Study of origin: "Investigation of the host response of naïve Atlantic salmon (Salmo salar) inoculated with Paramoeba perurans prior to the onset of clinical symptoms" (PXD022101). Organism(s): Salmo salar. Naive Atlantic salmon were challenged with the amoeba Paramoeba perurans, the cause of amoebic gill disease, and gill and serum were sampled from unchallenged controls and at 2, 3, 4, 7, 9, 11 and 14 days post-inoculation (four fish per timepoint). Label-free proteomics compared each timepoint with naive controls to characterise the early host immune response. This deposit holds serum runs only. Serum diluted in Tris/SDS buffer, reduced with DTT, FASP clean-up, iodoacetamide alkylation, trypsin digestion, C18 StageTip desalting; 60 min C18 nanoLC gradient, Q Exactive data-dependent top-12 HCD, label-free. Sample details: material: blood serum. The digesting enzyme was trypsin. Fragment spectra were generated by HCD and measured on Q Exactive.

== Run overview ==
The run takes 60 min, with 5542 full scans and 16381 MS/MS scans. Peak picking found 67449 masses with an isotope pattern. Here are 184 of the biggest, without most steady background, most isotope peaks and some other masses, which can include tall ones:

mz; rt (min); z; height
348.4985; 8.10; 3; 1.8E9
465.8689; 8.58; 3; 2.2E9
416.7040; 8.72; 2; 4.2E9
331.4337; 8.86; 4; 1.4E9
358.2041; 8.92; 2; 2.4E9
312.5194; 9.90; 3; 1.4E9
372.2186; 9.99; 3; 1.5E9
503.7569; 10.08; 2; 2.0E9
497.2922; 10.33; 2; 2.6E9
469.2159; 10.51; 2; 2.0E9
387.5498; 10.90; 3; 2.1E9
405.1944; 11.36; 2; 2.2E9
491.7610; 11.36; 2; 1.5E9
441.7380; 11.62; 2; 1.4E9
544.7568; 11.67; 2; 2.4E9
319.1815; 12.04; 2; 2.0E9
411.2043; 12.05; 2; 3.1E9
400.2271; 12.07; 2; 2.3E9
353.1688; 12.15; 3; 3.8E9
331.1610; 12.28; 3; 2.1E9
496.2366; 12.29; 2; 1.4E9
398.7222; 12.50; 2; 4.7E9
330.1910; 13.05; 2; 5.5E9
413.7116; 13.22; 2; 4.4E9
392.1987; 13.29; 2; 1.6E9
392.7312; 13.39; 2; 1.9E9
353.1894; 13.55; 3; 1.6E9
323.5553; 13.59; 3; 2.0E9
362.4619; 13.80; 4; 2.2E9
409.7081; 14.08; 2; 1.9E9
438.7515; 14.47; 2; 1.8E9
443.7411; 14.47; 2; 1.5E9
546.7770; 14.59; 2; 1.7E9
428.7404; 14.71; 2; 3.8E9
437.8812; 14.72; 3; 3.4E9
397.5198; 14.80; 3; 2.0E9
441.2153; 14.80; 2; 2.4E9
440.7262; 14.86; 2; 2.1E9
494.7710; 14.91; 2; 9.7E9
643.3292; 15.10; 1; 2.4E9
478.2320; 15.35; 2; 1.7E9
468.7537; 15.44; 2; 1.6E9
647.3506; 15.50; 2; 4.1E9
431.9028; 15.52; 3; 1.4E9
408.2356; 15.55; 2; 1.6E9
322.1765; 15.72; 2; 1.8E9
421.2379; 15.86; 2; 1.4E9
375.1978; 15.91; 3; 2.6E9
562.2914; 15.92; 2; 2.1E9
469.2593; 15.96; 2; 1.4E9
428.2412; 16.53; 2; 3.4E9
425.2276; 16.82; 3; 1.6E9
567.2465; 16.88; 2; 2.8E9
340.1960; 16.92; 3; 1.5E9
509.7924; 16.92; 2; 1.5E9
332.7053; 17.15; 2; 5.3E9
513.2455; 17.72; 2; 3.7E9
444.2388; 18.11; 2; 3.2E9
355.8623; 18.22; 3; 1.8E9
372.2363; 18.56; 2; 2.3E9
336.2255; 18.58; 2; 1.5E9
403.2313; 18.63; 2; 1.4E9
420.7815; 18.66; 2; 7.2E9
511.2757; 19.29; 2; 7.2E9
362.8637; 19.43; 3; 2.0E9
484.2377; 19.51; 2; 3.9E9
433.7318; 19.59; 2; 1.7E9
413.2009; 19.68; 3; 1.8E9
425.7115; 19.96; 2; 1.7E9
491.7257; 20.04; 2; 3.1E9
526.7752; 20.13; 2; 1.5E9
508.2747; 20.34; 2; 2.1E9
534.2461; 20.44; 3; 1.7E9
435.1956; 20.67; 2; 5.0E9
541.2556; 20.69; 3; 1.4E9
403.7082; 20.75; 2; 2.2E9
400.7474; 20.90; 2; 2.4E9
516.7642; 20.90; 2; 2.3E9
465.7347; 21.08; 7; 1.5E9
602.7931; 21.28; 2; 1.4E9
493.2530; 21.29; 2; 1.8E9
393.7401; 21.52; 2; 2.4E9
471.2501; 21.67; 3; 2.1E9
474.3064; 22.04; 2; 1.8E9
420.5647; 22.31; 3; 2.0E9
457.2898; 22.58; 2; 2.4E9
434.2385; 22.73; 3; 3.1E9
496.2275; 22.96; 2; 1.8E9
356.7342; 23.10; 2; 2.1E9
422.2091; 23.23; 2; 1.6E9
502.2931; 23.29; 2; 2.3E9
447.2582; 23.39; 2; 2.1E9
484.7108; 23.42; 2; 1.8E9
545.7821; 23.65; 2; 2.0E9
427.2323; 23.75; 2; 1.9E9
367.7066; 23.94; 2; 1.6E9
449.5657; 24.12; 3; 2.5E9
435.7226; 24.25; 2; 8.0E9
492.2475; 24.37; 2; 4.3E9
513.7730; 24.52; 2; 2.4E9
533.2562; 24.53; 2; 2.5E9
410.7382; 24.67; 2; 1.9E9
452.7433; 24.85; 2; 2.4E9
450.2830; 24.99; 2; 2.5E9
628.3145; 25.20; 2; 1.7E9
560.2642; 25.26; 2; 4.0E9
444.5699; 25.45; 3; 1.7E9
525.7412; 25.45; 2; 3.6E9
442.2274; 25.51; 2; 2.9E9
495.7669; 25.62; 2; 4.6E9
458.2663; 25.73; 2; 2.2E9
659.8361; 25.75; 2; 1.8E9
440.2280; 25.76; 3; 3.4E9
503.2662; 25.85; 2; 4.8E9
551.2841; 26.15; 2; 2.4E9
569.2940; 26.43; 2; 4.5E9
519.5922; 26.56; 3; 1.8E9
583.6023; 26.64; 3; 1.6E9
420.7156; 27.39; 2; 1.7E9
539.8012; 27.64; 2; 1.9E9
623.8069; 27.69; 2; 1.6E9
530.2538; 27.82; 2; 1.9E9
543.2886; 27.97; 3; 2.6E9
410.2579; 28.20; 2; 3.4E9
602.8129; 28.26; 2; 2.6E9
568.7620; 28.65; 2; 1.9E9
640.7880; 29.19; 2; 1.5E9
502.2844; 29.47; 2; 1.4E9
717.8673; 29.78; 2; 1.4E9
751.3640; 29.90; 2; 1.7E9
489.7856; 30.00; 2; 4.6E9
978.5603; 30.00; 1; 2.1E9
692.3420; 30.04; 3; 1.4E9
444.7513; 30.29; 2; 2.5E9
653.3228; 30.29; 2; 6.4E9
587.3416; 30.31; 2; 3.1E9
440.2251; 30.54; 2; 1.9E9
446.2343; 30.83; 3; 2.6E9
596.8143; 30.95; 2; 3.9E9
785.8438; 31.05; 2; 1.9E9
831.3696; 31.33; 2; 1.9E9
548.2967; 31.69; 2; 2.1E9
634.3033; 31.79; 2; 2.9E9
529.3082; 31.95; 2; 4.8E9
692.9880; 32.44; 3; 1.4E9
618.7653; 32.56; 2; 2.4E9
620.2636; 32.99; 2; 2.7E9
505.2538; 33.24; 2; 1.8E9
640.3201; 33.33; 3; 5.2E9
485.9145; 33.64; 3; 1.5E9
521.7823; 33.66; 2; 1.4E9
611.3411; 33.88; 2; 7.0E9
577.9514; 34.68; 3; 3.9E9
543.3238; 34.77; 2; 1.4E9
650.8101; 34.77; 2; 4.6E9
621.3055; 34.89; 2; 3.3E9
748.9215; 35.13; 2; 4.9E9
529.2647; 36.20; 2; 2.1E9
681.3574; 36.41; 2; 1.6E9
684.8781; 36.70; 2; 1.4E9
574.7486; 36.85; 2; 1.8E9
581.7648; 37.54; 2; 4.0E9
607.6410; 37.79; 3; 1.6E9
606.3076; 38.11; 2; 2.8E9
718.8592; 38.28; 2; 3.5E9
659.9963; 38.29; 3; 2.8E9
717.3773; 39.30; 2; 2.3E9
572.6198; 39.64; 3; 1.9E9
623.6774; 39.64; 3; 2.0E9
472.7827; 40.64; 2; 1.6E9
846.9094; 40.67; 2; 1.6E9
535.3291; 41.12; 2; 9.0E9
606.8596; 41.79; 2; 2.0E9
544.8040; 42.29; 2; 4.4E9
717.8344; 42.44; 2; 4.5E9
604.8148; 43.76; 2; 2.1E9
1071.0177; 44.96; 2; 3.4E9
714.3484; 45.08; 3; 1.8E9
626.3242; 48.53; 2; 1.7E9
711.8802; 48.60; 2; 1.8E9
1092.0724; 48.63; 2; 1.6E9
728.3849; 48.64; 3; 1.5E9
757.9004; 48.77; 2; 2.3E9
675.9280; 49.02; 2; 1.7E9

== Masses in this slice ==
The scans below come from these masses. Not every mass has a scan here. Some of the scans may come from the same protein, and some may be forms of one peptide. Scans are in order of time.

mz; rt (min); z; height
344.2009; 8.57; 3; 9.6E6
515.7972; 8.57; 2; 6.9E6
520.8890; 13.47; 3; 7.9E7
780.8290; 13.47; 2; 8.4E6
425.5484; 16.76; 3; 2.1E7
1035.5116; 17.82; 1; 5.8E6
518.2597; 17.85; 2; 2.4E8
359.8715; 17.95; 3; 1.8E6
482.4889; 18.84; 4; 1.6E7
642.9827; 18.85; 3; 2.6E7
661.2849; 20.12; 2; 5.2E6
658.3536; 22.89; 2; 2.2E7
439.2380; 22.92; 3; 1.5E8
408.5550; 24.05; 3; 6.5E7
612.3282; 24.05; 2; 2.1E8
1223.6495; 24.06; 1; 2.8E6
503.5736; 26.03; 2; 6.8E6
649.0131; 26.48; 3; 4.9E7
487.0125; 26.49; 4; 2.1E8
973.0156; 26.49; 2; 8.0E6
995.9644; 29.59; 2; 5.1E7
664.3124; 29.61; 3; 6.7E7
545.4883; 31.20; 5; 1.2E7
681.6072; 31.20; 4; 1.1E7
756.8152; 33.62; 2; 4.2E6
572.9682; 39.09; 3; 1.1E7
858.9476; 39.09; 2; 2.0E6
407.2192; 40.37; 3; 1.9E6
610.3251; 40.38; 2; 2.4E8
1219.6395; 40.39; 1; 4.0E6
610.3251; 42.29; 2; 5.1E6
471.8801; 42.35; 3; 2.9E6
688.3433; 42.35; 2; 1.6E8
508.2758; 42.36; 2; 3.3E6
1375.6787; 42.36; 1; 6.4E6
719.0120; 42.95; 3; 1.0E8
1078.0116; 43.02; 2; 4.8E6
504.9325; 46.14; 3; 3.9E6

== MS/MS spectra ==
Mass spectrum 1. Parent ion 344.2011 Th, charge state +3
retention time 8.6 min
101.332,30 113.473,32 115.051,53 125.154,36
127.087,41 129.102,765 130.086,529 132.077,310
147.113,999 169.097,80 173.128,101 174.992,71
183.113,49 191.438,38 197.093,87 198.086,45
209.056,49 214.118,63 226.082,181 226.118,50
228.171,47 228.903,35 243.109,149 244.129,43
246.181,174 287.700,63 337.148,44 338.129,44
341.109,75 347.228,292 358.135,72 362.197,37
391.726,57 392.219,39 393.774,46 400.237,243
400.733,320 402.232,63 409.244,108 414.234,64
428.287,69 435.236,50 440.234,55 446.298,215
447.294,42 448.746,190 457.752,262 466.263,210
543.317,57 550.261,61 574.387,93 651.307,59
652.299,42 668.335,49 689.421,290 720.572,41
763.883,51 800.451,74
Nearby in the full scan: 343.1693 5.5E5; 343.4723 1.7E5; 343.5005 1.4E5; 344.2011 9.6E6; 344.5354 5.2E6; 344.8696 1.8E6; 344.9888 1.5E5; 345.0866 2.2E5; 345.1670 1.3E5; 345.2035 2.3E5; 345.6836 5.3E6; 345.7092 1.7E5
Sequence: VNQDKVTVK, very strong
Protein: C3/C5 convertase (si:ch1073-280e3.1, A0A1S3NRD5)
Fragment assignments: y1-H2O at 129.102, y1-NH3 at 130.086, y1 at 147.113, b2-NH3 at 197.093, b2 at 214.118, y2-H2O at 228.171, int NQ at 243.109, int DK at 244.129, y2 at 246.181, y5++ at 287.700, y3 at 347.228, int NQD at 358.135, y7-H2O++ at 400.237, y7-NH3++ at 400.733, y7++ at 409.244, y4-H2O at 428.287, y4 at 446.298, y8-NH3++ at 457.752, y8++ at 466.263, y5 at 574.387, y6 at 689.421, y7-NH3 at 800.451

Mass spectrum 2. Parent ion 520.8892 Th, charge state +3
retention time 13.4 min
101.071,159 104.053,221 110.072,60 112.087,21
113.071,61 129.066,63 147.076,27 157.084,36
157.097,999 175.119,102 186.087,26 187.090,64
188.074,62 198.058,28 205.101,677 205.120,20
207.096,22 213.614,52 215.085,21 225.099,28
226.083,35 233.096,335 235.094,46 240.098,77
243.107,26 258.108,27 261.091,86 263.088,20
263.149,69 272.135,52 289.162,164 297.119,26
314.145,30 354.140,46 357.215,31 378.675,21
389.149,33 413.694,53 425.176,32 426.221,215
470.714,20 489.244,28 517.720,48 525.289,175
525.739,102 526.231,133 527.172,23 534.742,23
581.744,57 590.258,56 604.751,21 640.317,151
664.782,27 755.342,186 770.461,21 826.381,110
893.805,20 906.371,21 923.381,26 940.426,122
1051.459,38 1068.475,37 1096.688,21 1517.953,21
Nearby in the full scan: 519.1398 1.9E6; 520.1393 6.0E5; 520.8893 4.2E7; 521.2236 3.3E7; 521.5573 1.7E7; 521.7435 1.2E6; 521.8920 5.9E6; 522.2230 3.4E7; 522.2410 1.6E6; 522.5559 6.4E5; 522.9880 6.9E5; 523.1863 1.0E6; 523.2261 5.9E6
Sequence: TMMEQNADDVHNR, very strong
Protein: a variant or close relative of Apolipoprotein Eb (apoeb, A0A1S3N6Y0)
Fragment assignments: imm Q at 101.071, imm M at 104.053, imm H at 110.072, imm R-NH3 at 112.087, y1 at 175.119, int NA at 186.087, a2 at 205.101, y3++ at 213.614, b2-H2O at 215.085, b2 at 233.096, int MM-CO at 235.094, int EQ-H2O at 240.098, int QN at 243.107, int EQ at 258.108, int ME at 261.091, int MM at 263.088, y4++ at 263.149, y2-NH3 at 272.135, y2 at 289.162, int QNA at 314.145, int MEQ at 389.149, y7++ at 413.694, y3 at 426.221, y8++ at 470.714, y4 at 525.289, y9-H2O++ at 525.739, y9-NH3++ at 526.231, y9++ at 534.742, y10-H2O++ at 590.258, y5 at 640.317, y11++ at 664.782, y6 at 755.342, y7 at 826.381, y8 at 940.426, y9-NH3 at 1051.459, y9 at 1068.475

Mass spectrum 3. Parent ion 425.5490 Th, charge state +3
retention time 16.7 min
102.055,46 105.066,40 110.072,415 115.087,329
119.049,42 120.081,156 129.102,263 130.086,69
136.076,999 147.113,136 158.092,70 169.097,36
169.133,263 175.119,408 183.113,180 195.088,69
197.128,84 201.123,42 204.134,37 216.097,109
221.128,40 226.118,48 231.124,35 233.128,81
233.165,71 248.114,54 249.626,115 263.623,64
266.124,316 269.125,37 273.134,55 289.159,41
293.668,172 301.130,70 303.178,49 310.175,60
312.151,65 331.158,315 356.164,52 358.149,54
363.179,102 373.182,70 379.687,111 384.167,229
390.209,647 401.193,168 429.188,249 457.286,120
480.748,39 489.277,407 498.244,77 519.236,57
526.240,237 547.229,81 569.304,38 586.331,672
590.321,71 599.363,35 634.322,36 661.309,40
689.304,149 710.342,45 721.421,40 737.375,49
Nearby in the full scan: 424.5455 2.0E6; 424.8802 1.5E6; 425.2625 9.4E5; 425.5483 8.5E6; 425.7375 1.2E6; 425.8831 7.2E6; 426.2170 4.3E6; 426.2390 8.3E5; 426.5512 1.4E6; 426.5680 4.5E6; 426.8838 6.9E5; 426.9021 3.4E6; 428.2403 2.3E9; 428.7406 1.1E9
Sequence: AGHYPYPVSQR, very strong
Protein: C3/C5 convertase (si:ch1073-280e3.1, A0A1S3NRD5)
Fragment assignments: imm H at 110.072, imm Y at 136.076, y1-NH3 at 158.092, int PV-CO at 169.133, y1 at 175.119, int GH at 195.088, int PV at 197.128, int SQ at 216.097, b3-H2O at 248.114, b5++ at 263.623, b3 at 266.124, int HY-CO at 273.134, y5++ at 293.668, int HY at 301.130, y2 at 303.178, int GHY at 358.149, y3-NH3 at 373.182, y3 at 390.209, a4 at 401.193, b4 at 429.188, y4 at 489.277, a5 at 498.244, b5 at 526.240, y5-NH3 at 569.304, y5 at 586.331, a6 at 661.309, b6 at 689.304

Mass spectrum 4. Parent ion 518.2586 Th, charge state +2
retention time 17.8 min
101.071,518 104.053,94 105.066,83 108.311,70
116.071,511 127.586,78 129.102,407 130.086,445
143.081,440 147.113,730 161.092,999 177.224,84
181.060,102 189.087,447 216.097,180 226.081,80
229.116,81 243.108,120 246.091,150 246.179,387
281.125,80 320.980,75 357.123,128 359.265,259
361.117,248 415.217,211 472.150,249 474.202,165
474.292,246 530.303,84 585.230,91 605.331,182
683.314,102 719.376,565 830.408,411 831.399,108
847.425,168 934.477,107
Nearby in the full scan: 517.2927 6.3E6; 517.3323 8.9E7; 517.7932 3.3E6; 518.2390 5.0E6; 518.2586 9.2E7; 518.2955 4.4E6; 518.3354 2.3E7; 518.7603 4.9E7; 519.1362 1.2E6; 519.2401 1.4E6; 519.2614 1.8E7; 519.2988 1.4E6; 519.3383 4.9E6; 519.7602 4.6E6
Sequence: TSQNMDLVK, very strong
Protein: Apolipoprotein Eb (apoeb, A0A1S3N6Y0)
Fragment assignments: imm Q at 101.071, imm M at 104.053, y1-H2O at 129.102, y1-NH3 at 130.086, y1 at 147.113, a2 at 161.092, b2 at 189.087, int SQ at 216.097, int DL at 229.116, int QN at 243.108, int NM at 246.091, y2 at 246.179, y3 at 359.265, int NMD at 361.117, y7-H2O++ at 415.217, int NMDL at 474.202, y4 at 474.292, y5 at 605.331, y6 at 719.376, y7-NH3 at 830.408, y7 at 847.425

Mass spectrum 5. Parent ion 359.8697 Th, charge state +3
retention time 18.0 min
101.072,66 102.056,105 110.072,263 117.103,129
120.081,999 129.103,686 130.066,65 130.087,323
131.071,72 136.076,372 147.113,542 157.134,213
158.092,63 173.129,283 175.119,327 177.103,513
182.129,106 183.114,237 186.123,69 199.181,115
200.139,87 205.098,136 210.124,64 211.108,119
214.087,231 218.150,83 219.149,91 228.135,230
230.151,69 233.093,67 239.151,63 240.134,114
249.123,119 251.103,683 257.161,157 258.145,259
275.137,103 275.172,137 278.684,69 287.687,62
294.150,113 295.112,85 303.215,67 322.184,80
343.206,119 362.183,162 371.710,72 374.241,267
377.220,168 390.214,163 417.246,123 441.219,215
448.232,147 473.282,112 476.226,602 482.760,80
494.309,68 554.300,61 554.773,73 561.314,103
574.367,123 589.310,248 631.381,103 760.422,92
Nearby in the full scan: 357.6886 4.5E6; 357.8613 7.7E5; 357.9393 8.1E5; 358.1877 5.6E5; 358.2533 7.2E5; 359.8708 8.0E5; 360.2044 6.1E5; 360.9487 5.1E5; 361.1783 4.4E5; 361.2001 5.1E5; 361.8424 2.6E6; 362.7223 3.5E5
Sequence: IGFEGKEVAK, very strong
Protein: C3/C5 convertase (si:ch1073-280e3.1, A0A1S3NRD5)
Fragment assignments: imm E at 102.056, imm F at 120.081, y1-H2O at 129.103, y1-NH3 at 130.087, y1 at 147.113, y2-H2O at 200.139, y2 at 218.150, y5++ at 287.687, y7-H2O++ at 371.710, y9++ at 482.760, y5 at 574.367, y6 at 631.381, y7 at 760.422

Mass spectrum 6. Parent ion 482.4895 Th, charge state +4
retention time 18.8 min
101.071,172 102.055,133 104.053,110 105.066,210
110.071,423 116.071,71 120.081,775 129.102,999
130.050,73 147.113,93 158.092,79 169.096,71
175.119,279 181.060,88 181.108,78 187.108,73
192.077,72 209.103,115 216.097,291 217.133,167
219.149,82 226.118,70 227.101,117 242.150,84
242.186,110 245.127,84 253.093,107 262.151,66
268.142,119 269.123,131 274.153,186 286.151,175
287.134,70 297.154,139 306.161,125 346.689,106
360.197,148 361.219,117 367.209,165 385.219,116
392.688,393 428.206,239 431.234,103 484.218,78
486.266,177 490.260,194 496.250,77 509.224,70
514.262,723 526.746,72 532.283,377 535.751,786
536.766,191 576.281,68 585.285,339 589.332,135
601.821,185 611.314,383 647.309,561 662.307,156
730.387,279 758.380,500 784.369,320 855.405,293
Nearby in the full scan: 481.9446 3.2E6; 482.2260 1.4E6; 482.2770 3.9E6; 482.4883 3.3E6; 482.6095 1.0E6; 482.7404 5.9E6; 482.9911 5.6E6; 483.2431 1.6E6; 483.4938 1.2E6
Sequence: ERVEPFVSQAHDTAGQR, very strong
Protein: a variant or close relative of Apolipoprotein Eb (apoeb, A0A1S3N6Y0)
Fragment assignments: imm Q at 101.071, a1 at 102.055, imm H at 110.071, imm F at 120.081, y1-NH3 at 158.092, int VS-H2O at 169.096, y1 at 175.119, int AH-CO at 181.108, int VS at 187.108, int AH at 209.103, int SQ at 216.097, int PF-CO at 217.133, int EP at 227.101, int PF at 245.127, int HD at 253.093, b2-H2O at 268.142, b2-NH3 at 269.123, b2 at 286.151, int SQA at 287.134, b5-H2O++ at 297.154, b5++ at 306.161, y3 at 360.197, b3-H2O at 367.209, b3 at 385.219, y7++ at 392.688, y8++ at 428.206, y4 at 431.234, a4 at 486.266, b4-H2O at 496.250, b4 at 514.262, y10-H2O++ at 526.746, y5 at 532.283, y10++ at 535.751, y11-H2O++ at 576.281, y11++ at 585.285, b5 at 611.314, y6 at 647.309, a6 at 730.387, b6 at 758.380, y7 at 784.369, y8 at 855.405

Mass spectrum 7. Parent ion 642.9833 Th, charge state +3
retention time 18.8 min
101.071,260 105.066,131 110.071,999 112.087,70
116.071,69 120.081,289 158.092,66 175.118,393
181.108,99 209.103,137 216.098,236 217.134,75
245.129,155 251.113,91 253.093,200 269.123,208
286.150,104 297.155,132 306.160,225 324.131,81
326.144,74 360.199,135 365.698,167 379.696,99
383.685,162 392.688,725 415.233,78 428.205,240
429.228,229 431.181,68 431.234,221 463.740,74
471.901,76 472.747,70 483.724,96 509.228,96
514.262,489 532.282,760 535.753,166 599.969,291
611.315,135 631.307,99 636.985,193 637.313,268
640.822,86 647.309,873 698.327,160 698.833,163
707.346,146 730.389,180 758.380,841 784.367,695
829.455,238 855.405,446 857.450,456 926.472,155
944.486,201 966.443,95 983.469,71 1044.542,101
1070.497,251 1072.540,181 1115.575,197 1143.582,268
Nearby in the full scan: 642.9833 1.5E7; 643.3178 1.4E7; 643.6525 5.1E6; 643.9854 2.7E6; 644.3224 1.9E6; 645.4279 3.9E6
Same neutral mass as scan 6, at another charge and at about the same time. Recurring here: that scan's y4, y5, y6, y7, y7++, y8, y8++ and y10++.
Sequence: ERVEPFVSQAHDTAGQR, very strong
Protein: a variant or close relative of Apolipoprotein Eb (apoeb, A0A1S3N6Y0)
Fragment assignments: imm Q at 101.071, imm H at 110.071, imm R-NH3 at 112.087, imm F at 120.081, y1-NH3 at 158.092, y1 at 175.118, int AH-CO at 181.108, int AH at 209.103, int SQ at 216.098, int PF-CO at 217.134, int PF at 245.129, int HD at 253.093, b2-NH3 at 269.123, b2 at 286.150, b5-H2O++ at 297.155, b5++ at 306.160, int AHD at 324.131, y3 at 360.199, b6++ at 379.696, y7-H2O++ at 383.685, y7++ at 392.688, y8++ at 428.205, b7++ at 429.228, y4 at 431.234, b8-H2O++ at 463.740, b8++ at 472.747, y9-NH3++ at 483.724, b4 at 514.262, y5 at 532.282, y10++ at 535.753, y16+++ at 599.969, b5 at 611.315, p-H2O+++ at 636.985, p-NH3+++ at 637.313, b11++ at 640.822, y6 at 647.309, b12++ at 698.327, y13-NH3++ at 698.833, y13++ at 707.346, a6 at 730.389, b6 at 758.380, y7 at 784.367, a7 at 829.455, y8 at 855.405, b7 at 857.450, b8-H2O at 926.472, b8 at 944.486, y9-NH3 at 966.443, y9 at 983.469, a9 at 1044.542, y10 at 1070.497, b9 at 1072.540, a10 at 1115.575, b10 at 1143.582

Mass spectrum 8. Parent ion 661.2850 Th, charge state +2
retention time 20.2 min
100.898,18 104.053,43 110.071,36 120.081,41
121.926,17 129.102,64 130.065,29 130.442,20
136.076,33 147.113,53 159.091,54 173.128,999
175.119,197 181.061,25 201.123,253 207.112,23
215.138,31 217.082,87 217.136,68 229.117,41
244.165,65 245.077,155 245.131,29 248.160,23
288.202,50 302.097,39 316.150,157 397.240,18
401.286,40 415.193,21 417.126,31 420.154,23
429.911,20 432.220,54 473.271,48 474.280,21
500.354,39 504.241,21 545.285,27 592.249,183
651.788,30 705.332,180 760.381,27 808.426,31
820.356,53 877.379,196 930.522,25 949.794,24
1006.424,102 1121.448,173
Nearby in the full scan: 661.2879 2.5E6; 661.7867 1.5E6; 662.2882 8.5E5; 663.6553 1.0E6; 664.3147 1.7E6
Sequence: SLDEGDIC(cam)QER, very strong
Protein: Uncharacterized protein LOC106587700 (LOC106587700, A0A1S3PVP1)
Fragment assignments: a2 at 173.128, y1 at 175.119, b2 at 201.123, int DE-CO at 217.082, int LD at 229.117, int DE at 245.077, int DEG at 302.097, b3 at 316.150, y3-NH3 at 415.193, int DEGD at 417.126, y3 at 432.220, y4 at 592.249, y5 at 705.332, y6 at 820.356, y7 at 877.379, y8 at 1006.424, y9 at 1121.448

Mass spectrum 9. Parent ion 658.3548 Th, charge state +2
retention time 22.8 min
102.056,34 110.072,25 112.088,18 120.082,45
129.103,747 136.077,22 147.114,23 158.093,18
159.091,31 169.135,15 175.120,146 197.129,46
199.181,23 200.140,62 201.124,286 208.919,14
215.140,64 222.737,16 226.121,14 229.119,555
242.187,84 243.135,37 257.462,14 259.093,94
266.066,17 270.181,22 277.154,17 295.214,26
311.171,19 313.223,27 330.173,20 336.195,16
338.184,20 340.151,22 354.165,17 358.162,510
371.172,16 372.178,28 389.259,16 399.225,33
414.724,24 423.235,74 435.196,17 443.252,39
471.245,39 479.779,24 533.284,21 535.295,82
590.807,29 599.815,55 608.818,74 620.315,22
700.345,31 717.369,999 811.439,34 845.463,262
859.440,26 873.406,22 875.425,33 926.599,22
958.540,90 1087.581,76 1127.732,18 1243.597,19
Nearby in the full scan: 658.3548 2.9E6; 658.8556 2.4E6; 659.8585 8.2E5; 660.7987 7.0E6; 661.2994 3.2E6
Sequence: VEEIKPSWTAR, very strong
Protein: C3/C5 convertase (si:ch1073-280e3.1, A0A1S3NRD5)
Fragment assignments: imm E at 102.056, imm R-NH3 at 112.088, y1-NH3 at 158.093, imm W at 159.091, y1 at 175.120, a2 at 201.124, int EI-CO at 215.140, b2 at 229.119, int IK at 242.187, int EI at 243.135, int EE at 259.093, y3-NH3 at 330.173, b3-H2O at 340.151, int EEI-H2O at 354.165, b3 at 358.162, int PSW at 371.172, int EEI at 372.178, y7-NH3++ at 414.724, y7++ at 423.235, a4 at 443.252, b4 at 471.245, y8++ at 479.779, y4 at 533.284, y9-H2O++ at 535.295, y10-H2O++ at 599.815, y10++ at 608.818, y5 at 620.315, y6-NH3 at 700.345, y6 at 717.369, y7 at 845.463, y8 at 958.540, y9 at 1087.581

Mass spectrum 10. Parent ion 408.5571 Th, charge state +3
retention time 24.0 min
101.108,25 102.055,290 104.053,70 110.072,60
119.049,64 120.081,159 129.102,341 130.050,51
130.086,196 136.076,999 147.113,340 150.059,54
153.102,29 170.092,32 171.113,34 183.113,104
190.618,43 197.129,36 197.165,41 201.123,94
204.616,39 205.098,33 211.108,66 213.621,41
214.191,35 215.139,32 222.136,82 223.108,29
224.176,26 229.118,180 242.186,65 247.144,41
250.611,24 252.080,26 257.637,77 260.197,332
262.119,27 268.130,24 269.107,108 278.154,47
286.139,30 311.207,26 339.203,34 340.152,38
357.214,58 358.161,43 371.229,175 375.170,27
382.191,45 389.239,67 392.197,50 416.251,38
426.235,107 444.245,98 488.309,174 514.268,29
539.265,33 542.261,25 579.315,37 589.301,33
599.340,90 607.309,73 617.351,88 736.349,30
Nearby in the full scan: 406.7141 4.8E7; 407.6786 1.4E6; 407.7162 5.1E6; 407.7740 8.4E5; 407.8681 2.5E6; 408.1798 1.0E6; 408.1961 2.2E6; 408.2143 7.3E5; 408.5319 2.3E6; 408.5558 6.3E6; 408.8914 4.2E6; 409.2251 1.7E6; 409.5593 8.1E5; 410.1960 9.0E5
Sequence: KLDSYEVELK, very strong
Protein: C3/C5 convertase (si:ch1073-280e3.1, A0A1S3NRD5)
Fragment assignments: a1 at 101.108, imm E at 102.055, y1-H2O at 129.102, y1-NH3 at 130.086, imm Y at 136.076, y1 at 147.113, int LD-CO at 201.123, b4-H2O++ at 213.621, a2 at 214.191, b2-H2O at 224.176, int LD at 229.118, b2 at 242.186, y2 at 260.197, b3-H2O at 339.203, int EVE-H2O at 340.152, b3 at 357.214, int EVE at 358.161, y3-H2O at 371.229, y3 at 389.239, a4 at 416.251, b4-H2O at 426.235, b4 at 444.245, y4 at 488.309, a5 at 579.315, b5-H2O at 589.301, y5-H2O at 599.340, b5 at 607.309, y5 at 617.351, b6 at 736.349

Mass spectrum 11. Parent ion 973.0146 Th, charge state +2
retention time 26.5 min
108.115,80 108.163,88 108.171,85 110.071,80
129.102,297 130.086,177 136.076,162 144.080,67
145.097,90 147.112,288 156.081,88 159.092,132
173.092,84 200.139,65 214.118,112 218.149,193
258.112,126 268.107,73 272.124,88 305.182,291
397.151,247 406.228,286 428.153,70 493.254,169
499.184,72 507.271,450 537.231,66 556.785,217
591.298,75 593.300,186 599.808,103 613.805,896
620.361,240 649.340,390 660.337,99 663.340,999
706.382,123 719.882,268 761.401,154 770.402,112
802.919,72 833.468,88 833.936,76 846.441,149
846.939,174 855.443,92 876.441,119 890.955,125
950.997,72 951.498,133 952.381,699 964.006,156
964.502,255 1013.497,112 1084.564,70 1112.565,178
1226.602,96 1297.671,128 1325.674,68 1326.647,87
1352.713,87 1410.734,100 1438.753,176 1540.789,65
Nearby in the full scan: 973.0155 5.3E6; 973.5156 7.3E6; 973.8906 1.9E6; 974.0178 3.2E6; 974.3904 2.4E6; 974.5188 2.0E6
Sequence: TAYTRPWHVNVITTSAK, very strong
Protein: C3/C5 convertase (si:ch1073-280e3.1, A0A1S3NRD5)
Fragment assignments: imm H at 110.071, y1-H2O at 129.102, y1-NH3 at 130.086, imm Y at 136.076, a2 at 145.097, y1 at 147.112, imm W at 159.092, b2 at 173.092, y2-H2O at 200.139, int VN at 214.118, y2 at 218.149, y3 at 305.182, y4 at 406.228, y5 at 507.271, b9++ at 556.785, b5 at 593.300, b10++ at 613.805, y6 at 620.361, b11++ at 663.340, b12++ at 719.882, b13-H2O++ at 761.401, b13++ at 770.402, y8 at 833.468, b15-H2O++ at 855.443, b7 at 876.441, b16-H2O++ at 890.955, p-H2O++ at 964.006, p-NH3++ at 964.502, b8 at 1013.497, a9 at 1084.564, b9 at 1112.565, b10 at 1226.602, a11 at 1297.671, b11 at 1325.674, y12 at 1352.713, b12 at 1438.753

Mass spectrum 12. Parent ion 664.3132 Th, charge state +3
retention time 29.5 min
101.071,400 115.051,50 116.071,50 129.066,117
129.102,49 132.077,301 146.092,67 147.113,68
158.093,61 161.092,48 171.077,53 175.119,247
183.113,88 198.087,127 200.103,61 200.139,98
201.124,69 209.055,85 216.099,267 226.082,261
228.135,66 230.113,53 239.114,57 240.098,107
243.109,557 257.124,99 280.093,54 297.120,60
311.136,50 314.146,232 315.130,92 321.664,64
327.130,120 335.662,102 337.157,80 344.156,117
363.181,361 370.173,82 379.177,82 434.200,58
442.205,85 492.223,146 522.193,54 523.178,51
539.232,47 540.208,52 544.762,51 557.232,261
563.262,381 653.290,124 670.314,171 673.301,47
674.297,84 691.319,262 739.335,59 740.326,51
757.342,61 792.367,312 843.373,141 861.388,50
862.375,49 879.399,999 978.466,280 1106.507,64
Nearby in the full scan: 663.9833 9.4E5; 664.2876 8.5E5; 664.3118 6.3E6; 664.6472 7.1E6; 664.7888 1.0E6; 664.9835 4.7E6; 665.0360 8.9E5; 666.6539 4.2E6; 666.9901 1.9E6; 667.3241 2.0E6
Sequence: NQAQDLSQQVSTQAEGMR, very strong
Protein: Apolipoprotein Eb (apoeb, A0A1S3N6Y0)
Fragment assignments: imm Q at 101.071, y1-NH3 at 158.093, y1 at 175.119, int LS-H2O at 183.113, int SQ-H2O at 198.087, int QA at 200.103, int QV-CO at 200.139, int LS at 201.124, int SQ at 216.099, b2-NH3 at 226.082, int QV at 228.135, int TQ at 230.113, b2 at 243.109, int QQ at 257.124, b3-NH3 at 297.120, b3 at 314.146, int AQD at 315.130, y6-H2O++ at 337.157, int SQQ at 344.156, y3 at 363.181, b4 at 442.205, y4 at 492.223, b5-NH3 at 540.208, y10-H2O++ at 544.762, b5 at 557.232, y5 at 563.262, b6-NH3 at 653.290, b6 at 670.314, y6-NH3 at 674.297, y6 at 691.319, b7-H2O at 739.335, b7-NH3 at 740.326, b7 at 757.342, y7 at 792.367, y8-H2O at 861.388, y8-NH3 at 862.375, y8 at 879.399, y9 at 978.466

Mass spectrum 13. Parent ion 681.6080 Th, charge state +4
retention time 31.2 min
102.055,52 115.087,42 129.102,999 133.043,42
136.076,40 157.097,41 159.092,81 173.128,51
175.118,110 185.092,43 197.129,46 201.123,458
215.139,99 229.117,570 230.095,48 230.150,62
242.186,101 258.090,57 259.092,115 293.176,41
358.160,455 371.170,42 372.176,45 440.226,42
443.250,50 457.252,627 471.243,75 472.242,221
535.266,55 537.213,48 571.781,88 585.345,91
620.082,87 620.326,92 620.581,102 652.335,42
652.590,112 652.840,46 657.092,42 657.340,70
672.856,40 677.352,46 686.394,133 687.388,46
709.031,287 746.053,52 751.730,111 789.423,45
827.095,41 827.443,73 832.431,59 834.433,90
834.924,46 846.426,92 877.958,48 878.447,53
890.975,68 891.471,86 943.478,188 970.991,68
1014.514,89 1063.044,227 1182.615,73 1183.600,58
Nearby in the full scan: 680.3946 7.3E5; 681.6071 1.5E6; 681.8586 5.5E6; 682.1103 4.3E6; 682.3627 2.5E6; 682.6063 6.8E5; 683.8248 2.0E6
Against scan 9, this peptide measures about 1407.71 Da heavier. Shared peaks include that scan's b2, b3, b4 and y1.
Sequence: VEEIKPSWTARPIC(cam)LPC(cam)TKPANR, very strong
Protein: C3/C5 convertase (si:ch1073-280e3.1, A0A1S3NRD5)
Fragment assignments: imm E at 102.055, imm C(cam) at 133.043, int PS-CO at 157.097, imm W at 159.092, y1 at 175.118, int PS at 185.092, a2 at 201.123, b2 at 229.117, int PC(cam)-CO at 230.095, int TK at 230.150, int IK at 242.186, int PC(cam) at 258.090, int EE at 259.092, y5++ at 293.176, b3 at 358.160, int PSW at 371.170, int EEI at 372.176, y4-NH3 at 440.226, a4 at 443.250, y4 at 457.252, b4 at 471.243, y8++ at 472.242, y5 at 585.345, p-NH3++++ at 677.352, y6 at 686.394, y18+++ at 709.031, y19+++ at 751.730, y20+++ at 789.423, y14++ at 827.443, y21+++ at 832.431, b14++ at 834.433, y7 at 846.426, y15++ at 877.958, b15++ at 890.975, b15++ iso1 at 891.471, y8 at 943.478, y16++ at 970.991, y17++ at 1014.514, y18++ at 1063.044, b20++ at 1182.615

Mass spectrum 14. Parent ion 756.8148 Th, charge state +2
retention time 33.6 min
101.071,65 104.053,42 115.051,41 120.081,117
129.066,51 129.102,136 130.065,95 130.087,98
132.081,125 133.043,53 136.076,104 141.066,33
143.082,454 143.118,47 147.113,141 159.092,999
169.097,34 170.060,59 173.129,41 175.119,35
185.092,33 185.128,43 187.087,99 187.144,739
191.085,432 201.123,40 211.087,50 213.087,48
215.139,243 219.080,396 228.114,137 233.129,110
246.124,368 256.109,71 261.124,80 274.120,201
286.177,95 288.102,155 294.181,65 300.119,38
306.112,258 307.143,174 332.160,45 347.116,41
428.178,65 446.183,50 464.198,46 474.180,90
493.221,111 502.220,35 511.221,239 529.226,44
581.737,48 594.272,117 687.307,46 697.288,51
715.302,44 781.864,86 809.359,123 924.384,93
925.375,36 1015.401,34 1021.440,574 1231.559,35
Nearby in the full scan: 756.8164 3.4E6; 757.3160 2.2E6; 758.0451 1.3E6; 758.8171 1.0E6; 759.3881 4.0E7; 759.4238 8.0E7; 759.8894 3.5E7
Sequence: SMSWPDSQTWC(cam)K, very strong
Protein: C type lectin receptor C (LOC100136448, Q68S96)
Fragment assignments: imm Q at 101.071, imm M at 104.053, y1-H2O at 129.102, y1-NH3 at 130.087, imm C(cam) at 133.043, y1 at 147.113, imm W at 159.092, int PD-CO at 185.092, a2 at 191.085, int PD at 213.087, b2 at 219.080, int SW-CO at 246.124, int SW-H2O at 256.109, int SW at 274.120, b3-H2O at 288.102, int PDS at 300.119, b3 at 306.112, y2 at 307.143, int WC(cam) at 347.116, int PDSQ at 428.178, b4-H2O at 474.180, y3 at 493.221, y8-H2O++ at 502.220, y8++ at 511.221, int PDSQT at 529.226, y4 at 594.272, int PDSQTW at 715.302, y6 at 809.359, y7 at 924.384, y8 at 1021.440

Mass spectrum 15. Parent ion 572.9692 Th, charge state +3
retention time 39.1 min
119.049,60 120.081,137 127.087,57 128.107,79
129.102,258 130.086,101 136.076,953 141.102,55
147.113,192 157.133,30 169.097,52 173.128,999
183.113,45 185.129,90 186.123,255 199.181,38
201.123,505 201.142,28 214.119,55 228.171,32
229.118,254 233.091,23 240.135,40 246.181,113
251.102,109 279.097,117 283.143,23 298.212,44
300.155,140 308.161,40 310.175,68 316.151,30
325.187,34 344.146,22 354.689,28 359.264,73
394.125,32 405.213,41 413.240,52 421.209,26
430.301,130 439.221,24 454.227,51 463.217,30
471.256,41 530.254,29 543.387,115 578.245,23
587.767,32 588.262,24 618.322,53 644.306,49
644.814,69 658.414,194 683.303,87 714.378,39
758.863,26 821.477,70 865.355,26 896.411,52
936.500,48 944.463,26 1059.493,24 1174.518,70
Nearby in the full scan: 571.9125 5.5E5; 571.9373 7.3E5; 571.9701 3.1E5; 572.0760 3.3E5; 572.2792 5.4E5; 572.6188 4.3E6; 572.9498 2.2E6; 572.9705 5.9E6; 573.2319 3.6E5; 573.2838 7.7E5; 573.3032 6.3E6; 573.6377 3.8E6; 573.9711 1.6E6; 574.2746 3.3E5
Sequence: NVKEFYDYDIALVK, strong
Protein: C3/C5 convertase (si:ch1073-280e3.1, A0A1S3NRD5)
Fragment assignments: imm F at 120.081, y1-H2O at 129.102, y1-NH3 at 130.086, imm Y at 136.076, y1 at 147.113, int IA-CO at 157.133, int IA at 185.129, a2 at 186.123, int DI-CO at 201.123, b2 at 214.119, y2-H2O at 228.171, int DI at 229.118, y2 at 246.181, int YD-CO at 251.102, int YD at 279.097, int IAL at 298.212, int DIA at 300.155, b3-NH3 at 325.187, y3 at 359.264, int DYD at 394.125, int KEF at 405.213, int DIAL at 413.240, y4 at 430.301, b4-NH3 at 454.227, int YDIA at 463.217, b4 at 471.256, y5 at 543.387, b5 at 618.322, b10++ at 644.306, y6 at 658.414, y7 at 821.477, b7 at 896.411, y8 at 936.500, b8 at 1059.493, b9 at 1174.518

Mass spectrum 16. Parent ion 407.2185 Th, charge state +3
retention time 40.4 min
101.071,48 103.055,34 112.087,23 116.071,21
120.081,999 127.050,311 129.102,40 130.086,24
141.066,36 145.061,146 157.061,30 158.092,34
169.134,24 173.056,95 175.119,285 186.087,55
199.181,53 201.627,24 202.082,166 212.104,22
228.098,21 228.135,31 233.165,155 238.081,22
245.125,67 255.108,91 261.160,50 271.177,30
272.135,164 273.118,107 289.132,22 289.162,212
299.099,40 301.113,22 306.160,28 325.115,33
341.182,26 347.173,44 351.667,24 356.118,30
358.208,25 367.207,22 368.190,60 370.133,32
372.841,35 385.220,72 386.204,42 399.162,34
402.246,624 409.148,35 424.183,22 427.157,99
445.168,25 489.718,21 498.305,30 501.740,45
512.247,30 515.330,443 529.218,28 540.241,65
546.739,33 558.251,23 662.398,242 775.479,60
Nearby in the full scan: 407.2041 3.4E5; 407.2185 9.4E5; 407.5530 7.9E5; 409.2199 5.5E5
Sequence: GDSGGALFLLNR, very strong
Protein: C3/C5 convertase (si:ch1073-280e3.1, A0A1S3NRD5)
Fragment assignments: imm R-NH3 at 112.087, imm F at 120.081, a2 at 145.061, y1-NH3 at 158.092, b2 at 173.056, y1 at 175.119, int GGA at 186.087, y3++ at 201.627, int SGG at 202.082, int LN at 228.135, int LF-CO at 233.165, int LF at 261.160, y2-NH3 at 272.135, int SGGA at 273.118, y2 at 289.162, b4-H2O at 299.099, b5-H2O at 356.118, y3-NH3 at 385.220, y3 at 402.246, b6-H2O at 427.157, b6 at 445.168, y4-NH3 at 498.305, y4 at 515.330, b7-H2O at 540.241, b7 at 558.251, y5 at 662.398, y6 at 775.479

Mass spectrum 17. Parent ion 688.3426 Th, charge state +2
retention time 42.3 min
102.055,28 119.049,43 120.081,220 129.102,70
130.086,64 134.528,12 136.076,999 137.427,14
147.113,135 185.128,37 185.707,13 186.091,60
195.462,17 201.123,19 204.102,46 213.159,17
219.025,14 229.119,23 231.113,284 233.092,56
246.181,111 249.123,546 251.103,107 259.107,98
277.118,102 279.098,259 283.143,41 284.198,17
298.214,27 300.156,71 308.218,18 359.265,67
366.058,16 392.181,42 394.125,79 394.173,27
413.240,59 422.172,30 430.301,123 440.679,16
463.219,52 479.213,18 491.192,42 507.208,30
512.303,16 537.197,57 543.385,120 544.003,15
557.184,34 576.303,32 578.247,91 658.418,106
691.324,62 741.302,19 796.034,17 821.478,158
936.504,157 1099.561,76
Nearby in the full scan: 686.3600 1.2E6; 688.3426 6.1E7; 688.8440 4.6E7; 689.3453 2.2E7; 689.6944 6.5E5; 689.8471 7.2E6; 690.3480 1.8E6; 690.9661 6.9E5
Against scan 15, this peptide measures about 341.22 Da lighter. Shared peaks include that scan's y1, y2, y3, y4, y5, y6, y7 and y8.
Sequence: EFYDYDIALVK, very strong
Protein: C3/C5 convertase (si:ch1073-280e3.1, A0A1S3NRD5)
Fragment assignments: a1 at 102.055, imm F at 120.081, y1-H2O at 129.102, y1-NH3 at 130.086, imm Y at 136.076, y1 at 147.113, int IA at 185.128, int DI-CO at 201.123, int LV at 213.159, int DI at 229.119, y2 at 246.181, a2 at 249.123, int YD-CO at 251.103, b2-H2O at 259.107, b2 at 277.118, int YD at 279.098, int ALV at 284.198, int IAL at 298.214, int DIA at 300.156, y3 at 359.265, int YDI at 392.181, int DYD at 394.125, int DIAL at 413.240, b3-H2O at 422.172, y4 at 430.301, int YDIA at 463.219, int DYDI at 507.208, b4-H2O at 537.197, y5 at 543.385, int YDYD at 557.184, y6 at 658.418, y7 at 821.478, y8 at 936.504, y9 at 1099.561

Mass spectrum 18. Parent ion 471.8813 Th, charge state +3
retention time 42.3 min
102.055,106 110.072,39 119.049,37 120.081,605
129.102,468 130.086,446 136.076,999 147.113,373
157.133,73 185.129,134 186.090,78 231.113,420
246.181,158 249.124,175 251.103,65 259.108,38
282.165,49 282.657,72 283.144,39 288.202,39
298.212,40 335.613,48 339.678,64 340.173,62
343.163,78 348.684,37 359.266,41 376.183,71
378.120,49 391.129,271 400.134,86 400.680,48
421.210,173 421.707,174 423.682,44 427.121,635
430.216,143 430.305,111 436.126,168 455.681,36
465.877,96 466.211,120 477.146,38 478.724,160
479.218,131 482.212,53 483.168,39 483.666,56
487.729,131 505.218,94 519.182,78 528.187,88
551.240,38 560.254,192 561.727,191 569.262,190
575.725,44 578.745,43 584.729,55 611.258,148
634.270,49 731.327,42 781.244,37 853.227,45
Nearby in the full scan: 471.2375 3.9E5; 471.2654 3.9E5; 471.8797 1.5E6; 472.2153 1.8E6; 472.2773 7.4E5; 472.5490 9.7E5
Relative to scan 17, the neutral mass is about 37.95 Da heavier. The peaks in common include that scan's y1, y2, y3 and y4.
Sequence: EFYDYDIALVK and a potassium ion in place of a proton (+37.956 Da), position not fixed by the fragments, strong
Protein: C3/C5 convertase (si:ch1073-280e3.1, A0A1S3NRD5)
Fragment assignments: a1 at 102.055, imm F at 120.081, y1-H2O at 129.102, y1-NH3 at 130.086, imm Y at 136.076, y1 at 147.113, int IA-CO at 157.133, int IA at 185.129, y2 at 246.181, a2 at 249.124, b2-H2O at 259.108, int IAL at 298.212, y6-H2O++ at 339.678, y6-NH3++ at 340.173, y6++ at 348.684, y3 at 359.266, y7-H2O++ at 421.210, y7-NH3++ at 421.707, y7++ at 430.216, y4 at 430.305, p-H2O+++ at 465.877, p-NH3+++ at 466.211, y8-H2O++ at 478.724, y8-NH3++ at 479.218, y8++ at 487.729, y9-H2O++ at 560.254, y9++ at 569.262

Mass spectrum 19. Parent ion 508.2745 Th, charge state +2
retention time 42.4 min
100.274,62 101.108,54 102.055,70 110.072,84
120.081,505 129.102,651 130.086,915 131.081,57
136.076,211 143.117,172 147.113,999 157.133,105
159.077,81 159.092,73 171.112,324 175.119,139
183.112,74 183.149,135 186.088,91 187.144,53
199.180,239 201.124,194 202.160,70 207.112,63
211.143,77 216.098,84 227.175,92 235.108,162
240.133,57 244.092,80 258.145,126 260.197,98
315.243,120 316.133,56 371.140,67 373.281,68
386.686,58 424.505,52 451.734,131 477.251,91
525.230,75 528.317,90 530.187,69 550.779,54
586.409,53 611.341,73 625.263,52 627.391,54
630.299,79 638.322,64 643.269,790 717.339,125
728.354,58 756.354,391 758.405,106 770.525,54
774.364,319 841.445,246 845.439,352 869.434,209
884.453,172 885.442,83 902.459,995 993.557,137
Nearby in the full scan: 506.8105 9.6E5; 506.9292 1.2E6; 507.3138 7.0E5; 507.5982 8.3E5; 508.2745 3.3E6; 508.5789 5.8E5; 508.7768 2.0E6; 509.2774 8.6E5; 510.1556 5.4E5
Sequence: LGSFTDLLK and a sodium ion in place of a proton (+21.982 Da), position not fixed by the fragments, strong
Protein: Apolipoprotein Eb (apoeb, A0A1S3N6Y0)
Fragment assignments: imm K at 101.108, imm F at 120.081, y1-H2O at 129.102, y1-NH3 at 130.086, a2 at 143.117, y1 at 147.113, b2 at 171.112, int LL-CO at 199.180, int SF-CO at 207.112, int LL at 227.175, int SF at 235.108, b3-H2O at 240.133, b3 at 258.145, y2 at 260.197, y3 at 373.281, y8++ at 451.734, y5 at 611.341, b6-H2O at 625.263, b6 at 643.269, a7 at 728.354, b7 at 756.354, y6 at 758.405, a8 at 841.445, y7 at 845.439, b8 at 869.434, y8-H2O at 884.453, y8 at 902.459

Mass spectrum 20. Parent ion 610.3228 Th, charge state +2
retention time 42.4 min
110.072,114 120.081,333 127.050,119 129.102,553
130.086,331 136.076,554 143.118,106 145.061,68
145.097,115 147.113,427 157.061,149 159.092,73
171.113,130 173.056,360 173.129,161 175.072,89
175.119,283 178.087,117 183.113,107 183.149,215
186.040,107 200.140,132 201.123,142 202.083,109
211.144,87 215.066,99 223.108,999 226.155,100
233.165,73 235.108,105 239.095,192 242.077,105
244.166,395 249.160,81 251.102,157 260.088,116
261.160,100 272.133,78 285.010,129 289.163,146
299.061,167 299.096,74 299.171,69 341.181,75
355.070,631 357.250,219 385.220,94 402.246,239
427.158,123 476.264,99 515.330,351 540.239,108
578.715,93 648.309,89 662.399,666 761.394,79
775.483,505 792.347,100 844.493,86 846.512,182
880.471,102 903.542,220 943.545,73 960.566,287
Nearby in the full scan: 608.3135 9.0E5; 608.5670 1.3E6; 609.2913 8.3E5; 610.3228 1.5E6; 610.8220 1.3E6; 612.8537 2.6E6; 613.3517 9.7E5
The same neutral mass as scan 16, at another charge, but 2 min later. Shared peaks include scan 16's b2, y1, y2, y3, y4, y5 and y6.
Sequence: GDSGGALFLLNR, very strong
Protein: C3/C5 convertase (si:ch1073-280e3.1, A0A1S3NRD5)
Fragment assignments: imm F at 120.081, a2 at 145.061, b2 at 173.056, y1 at 175.119, int SGG at 202.083, b3-H2O at 242.077, b3 at 260.088, y2-NH3 at 272.133, y2 at 289.163, b4-H2O at 299.096, int GGAL at 299.171, y3-NH3 at 385.220, y3 at 402.246, b6-H2O at 427.158, y4 at 515.330, b7-H2O at 540.239, y5 at 662.399, y6 at 775.483, y7 at 846.512, y8 at 903.542, y9-NH3 at 943.545, y9 at 960.566

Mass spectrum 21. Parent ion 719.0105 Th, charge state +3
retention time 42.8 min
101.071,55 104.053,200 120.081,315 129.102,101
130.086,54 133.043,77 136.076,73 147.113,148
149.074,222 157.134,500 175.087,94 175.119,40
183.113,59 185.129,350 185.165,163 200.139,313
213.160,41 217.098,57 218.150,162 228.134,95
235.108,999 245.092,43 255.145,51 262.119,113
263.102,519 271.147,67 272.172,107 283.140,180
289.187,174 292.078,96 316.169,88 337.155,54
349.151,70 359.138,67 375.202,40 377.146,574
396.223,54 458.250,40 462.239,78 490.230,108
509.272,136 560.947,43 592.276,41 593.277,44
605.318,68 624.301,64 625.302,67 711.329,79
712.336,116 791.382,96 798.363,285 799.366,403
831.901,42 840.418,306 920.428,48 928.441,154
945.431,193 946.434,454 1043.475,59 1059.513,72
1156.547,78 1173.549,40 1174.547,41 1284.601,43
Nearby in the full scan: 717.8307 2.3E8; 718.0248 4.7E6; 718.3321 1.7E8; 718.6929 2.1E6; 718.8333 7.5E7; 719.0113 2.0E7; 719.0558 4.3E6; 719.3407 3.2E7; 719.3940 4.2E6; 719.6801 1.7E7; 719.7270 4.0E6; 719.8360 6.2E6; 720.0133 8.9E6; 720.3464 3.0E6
Sequence: AIMC(cam)PGQLQLDHGEFWPR, very strong
Protein: C3/C5 convertase (si:ch1073-280e3.1, A0A1S3NRD5)
Fragment assignments: imm Q at 101.071, imm M at 104.053, imm F at 120.081, imm C(cam) at 133.043, a2 at 157.134, y1 at 175.119, b2 at 185.129, y2-NH3 at 255.145, y2 at 272.172, int PGQ at 283.140, b3 at 316.169, int PGQL at 396.223, y3 at 458.250, y4 at 605.318, b13++ at 711.329, y6 at 791.382, y14-NH3++ at 831.901, y14++ at 840.418, y15++ at 920.428, y7 at 928.441, y8 at 1043.475, y9 at 1156.547, y10 at 1284.601
Probable second peptide in the scan: DFNLFSSDGYAAK/2 at m/z 717.83, with y1 at 147.113, y2 at 218.150, b2 at 263.102, y3 at 289.187, b3 at 377.146, b4 at 490.230, y5 at 509.272, y6 at 624.301, y8 at 798.363, y9 at 945.431

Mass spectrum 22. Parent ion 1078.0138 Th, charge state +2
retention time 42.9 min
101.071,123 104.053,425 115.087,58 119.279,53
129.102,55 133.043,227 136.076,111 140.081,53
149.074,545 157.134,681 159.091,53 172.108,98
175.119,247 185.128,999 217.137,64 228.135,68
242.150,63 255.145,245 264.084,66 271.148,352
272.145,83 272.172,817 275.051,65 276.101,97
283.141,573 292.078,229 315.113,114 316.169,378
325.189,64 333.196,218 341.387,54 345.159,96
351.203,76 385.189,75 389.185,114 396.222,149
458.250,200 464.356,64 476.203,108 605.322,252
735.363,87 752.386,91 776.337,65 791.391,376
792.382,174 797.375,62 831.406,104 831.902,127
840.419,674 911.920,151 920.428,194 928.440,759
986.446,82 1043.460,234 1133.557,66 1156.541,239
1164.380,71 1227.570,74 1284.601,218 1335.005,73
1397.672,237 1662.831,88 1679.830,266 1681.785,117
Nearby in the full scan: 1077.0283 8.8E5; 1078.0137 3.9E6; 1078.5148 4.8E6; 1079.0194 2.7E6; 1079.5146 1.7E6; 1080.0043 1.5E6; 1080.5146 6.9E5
Same neutral mass as scan 21, in a different charge state and at about the same time. The peaks in common include that scan's y4, y6, y7, y8, y9, y10, y14++ and y15++.
Sequence: AIMC(cam)PGQLQLDHGEFWPR, very strong
Protein: C3/C5 convertase (si:ch1073-280e3.1, A0A1S3NRD5)
Fragment assignments: imm Q at 101.071, imm M at 104.053, imm C(cam) at 133.043, a2 at 157.134, imm W at 159.091, y1 at 175.119, b2 at 185.128, int QL at 242.150, y2-NH3 at 255.145, int MC(cam)-CO at 264.084, y2 at 272.172, int PGQ at 283.141, int MC(cam) at 292.078, int C(cam)PG at 315.113, b3 at 316.169, int PGQL at 396.222, y3 at 458.250, b4 at 476.203, y4 at 605.322, y6 at 791.391, y14-H2O++ at 831.406, y14-NH3++ at 831.902, y14++ at 840.419, y15-NH3++ at 911.920, y15++ at 920.428, y7 at 928.440, y8 at 1043.460, y9 at 1156.541, b11 at 1227.570, y10 at 1284.601, y11 at 1397.672, y14-NH3 at 1662.831, y14 at 1679.830

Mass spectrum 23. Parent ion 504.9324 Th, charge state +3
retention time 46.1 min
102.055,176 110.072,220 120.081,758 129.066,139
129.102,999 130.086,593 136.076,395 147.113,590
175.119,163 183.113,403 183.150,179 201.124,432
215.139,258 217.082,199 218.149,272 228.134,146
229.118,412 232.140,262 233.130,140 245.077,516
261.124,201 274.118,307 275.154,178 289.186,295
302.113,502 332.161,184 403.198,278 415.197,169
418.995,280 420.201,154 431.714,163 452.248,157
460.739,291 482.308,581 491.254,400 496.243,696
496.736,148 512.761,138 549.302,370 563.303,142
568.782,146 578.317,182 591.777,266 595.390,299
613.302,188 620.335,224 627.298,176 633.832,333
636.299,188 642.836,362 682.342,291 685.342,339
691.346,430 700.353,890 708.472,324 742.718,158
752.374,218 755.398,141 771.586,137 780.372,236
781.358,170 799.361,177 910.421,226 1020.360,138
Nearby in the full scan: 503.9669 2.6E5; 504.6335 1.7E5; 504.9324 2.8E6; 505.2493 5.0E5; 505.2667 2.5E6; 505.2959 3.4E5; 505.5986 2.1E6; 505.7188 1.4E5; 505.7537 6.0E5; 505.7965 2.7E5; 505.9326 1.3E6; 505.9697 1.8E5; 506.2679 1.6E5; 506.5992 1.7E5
Sequence: IDELSSLIAPYAAK, carrying a sodium ion in place of a proton (+21.982 Da) at an undetermined site, strong
Protein: Apolipoprotein Eb (apoeb, A0A1S3N6Y0)
Fragment assignments: y1-H2O at 129.102, y1-NH3 at 130.086, imm Y at 136.076, y1 at 147.113, a2 at 201.124, y2 at 218.149, b2 at 229.118, y5++ at 275.154, y3 at 289.186, int APY at 332.161, int APYA at 403.198, y4 at 452.248, y5 at 549.302, y6 at 620.335, y12-H2O++ at 633.832, y12++ at 642.836, y13-H2O++ at 691.346, y13++ at 700.353, a7 at 752.374, b7 at 780.372

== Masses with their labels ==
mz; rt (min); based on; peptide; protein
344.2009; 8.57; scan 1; VNQDKVTVK; C3/C5 convertase (A0A1S3NRD5)
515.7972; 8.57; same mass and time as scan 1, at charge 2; VNQDKVTVK; C3/C5 convertase (A0A1S3NRD5)
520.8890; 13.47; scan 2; TMMEQNADDVHNR; a variant or close relative of apoeb
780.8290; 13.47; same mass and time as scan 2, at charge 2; TMMEQNADDVHNR; a variant or close relative of apoeb
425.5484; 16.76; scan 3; AGHYPYPVSQR; C3/C5 convertase (A0A1S3NRD5)
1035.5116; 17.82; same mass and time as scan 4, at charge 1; TSQNMDLVK; apoeb
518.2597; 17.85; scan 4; TSQNMDLVK; apoeb
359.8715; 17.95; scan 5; IGFEGKEVAK; C3/C5 convertase (A0A1S3NRD5)
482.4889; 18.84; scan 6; ERVEPFVSQAHDTAGQR; a variant or close relative of apoeb
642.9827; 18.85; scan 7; ERVEPFVSQAHDTAGQR; a variant or close relative of apoeb
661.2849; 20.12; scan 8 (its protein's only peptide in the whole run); SLDEGDIC(cam)QER; Uncharacterized protein LOC106587700 (A0A1S3PVP1) (rests on one peptide)
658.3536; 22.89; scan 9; VEEIKPSWTAR; C3/C5 convertase (A0A1S3NRD5)
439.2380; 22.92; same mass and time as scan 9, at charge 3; VEEIKPSWTAR; C3/C5 convertase (A0A1S3NRD5)
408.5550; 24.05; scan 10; KLDSYEVELK; C3/C5 convertase (A0A1S3NRD5)
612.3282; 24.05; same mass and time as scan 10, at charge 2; KLDSYEVELK; C3/C5 convertase (A0A1S3NRD5)
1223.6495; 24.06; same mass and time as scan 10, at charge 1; KLDSYEVELK; C3/C5 convertase (A0A1S3NRD5)
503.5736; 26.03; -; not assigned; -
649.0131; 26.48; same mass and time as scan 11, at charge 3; TAYTRPWHVNVITTSAK; C3/C5 convertase (A0A1S3NRD5)
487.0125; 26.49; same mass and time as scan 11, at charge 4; TAYTRPWHVNVITTSAK; C3/C5 convertase (A0A1S3NRD5)
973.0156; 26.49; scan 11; TAYTRPWHVNVITTSAK; C3/C5 convertase (A0A1S3NRD5)
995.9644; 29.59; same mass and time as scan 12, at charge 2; NQAQDLSQQVSTQAEGMR; apoeb
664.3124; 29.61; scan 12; NQAQDLSQQVSTQAEGMR; apoeb
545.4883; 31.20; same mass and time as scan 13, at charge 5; VEEIKPSWTARPIC(cam)LPC(cam)TKPANR; C3/C5 convertase (A0A1S3NRD5)
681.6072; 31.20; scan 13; VEEIKPSWTARPIC(cam)LPC(cam)TKPANR; C3/C5 convertase (A0A1S3NRD5)
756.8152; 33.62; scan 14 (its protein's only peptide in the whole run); SMSWPDSQTWC(cam)K; C type lectin receptor C (Q68S96) (rests on one peptide)
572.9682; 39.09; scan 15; NVKEFYDYDIALVK; C3/C5 convertase (A0A1S3NRD5)
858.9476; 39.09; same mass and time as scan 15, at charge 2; NVKEFYDYDIALVK; C3/C5 convertase (A0A1S3NRD5)
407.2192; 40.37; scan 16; GDSGGALFLLNR; C3/C5 convertase (A0A1S3NRD5)
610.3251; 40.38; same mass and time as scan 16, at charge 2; GDSGGALFLLNR; C3/C5 convertase (A0A1S3NRD5)
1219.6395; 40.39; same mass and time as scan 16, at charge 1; GDSGGALFLLNR; C3/C5 convertase (A0A1S3NRD5)
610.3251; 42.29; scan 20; GDSGGALFLLNR; C3/C5 convertase (A0A1S3NRD5)
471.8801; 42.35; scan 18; EFYDYDIALVK + a potassium ion in place of a proton (+37.956 Da) (site open); C3/C5 convertase (A0A1S3NRD5)
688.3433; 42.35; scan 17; EFYDYDIALVK; C3/C5 convertase (A0A1S3NRD5)
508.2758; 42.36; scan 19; LGSFTDLLK plus a sodium ion in place of a proton (+21.982 Da), site not determined; apoeb
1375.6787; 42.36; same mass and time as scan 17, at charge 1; EFYDYDIALVK; C3/C5 convertase (A0A1S3NRD5)
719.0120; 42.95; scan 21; AIMC(cam)PGQLQLDHGEFWPR; C3/C5 convertase (A0A1S3NRD5)
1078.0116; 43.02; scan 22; AIMC(cam)PGQLQLDHGEFWPR; C3/C5 convertase (A0A1S3NRD5)
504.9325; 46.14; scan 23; IDELSSLIAPYAAK and a sodium ion in place of a proton (+21.982 Da), position not fixed by the fragments; apoeb

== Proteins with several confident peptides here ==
- Scans 1, 3, 5, 9, 10, 11, 13, 15, 16, 17, 18, 20, 21 and 22: 11 peptides of C3/C5 convertase (si:ch1073-280e3.1, A0A1S3NRD5). These scans cover residues 88-98, 124-141, 323-332, 525-541, 571-589, 608-644 and 738-749 of its 808 residues.
- Scans 2, 4, 6, 7, 12, 19 and 23: 6 peptides of Apolipoprotein Eb (apoeb, A0A1S3N6Y0) or of its close relatives.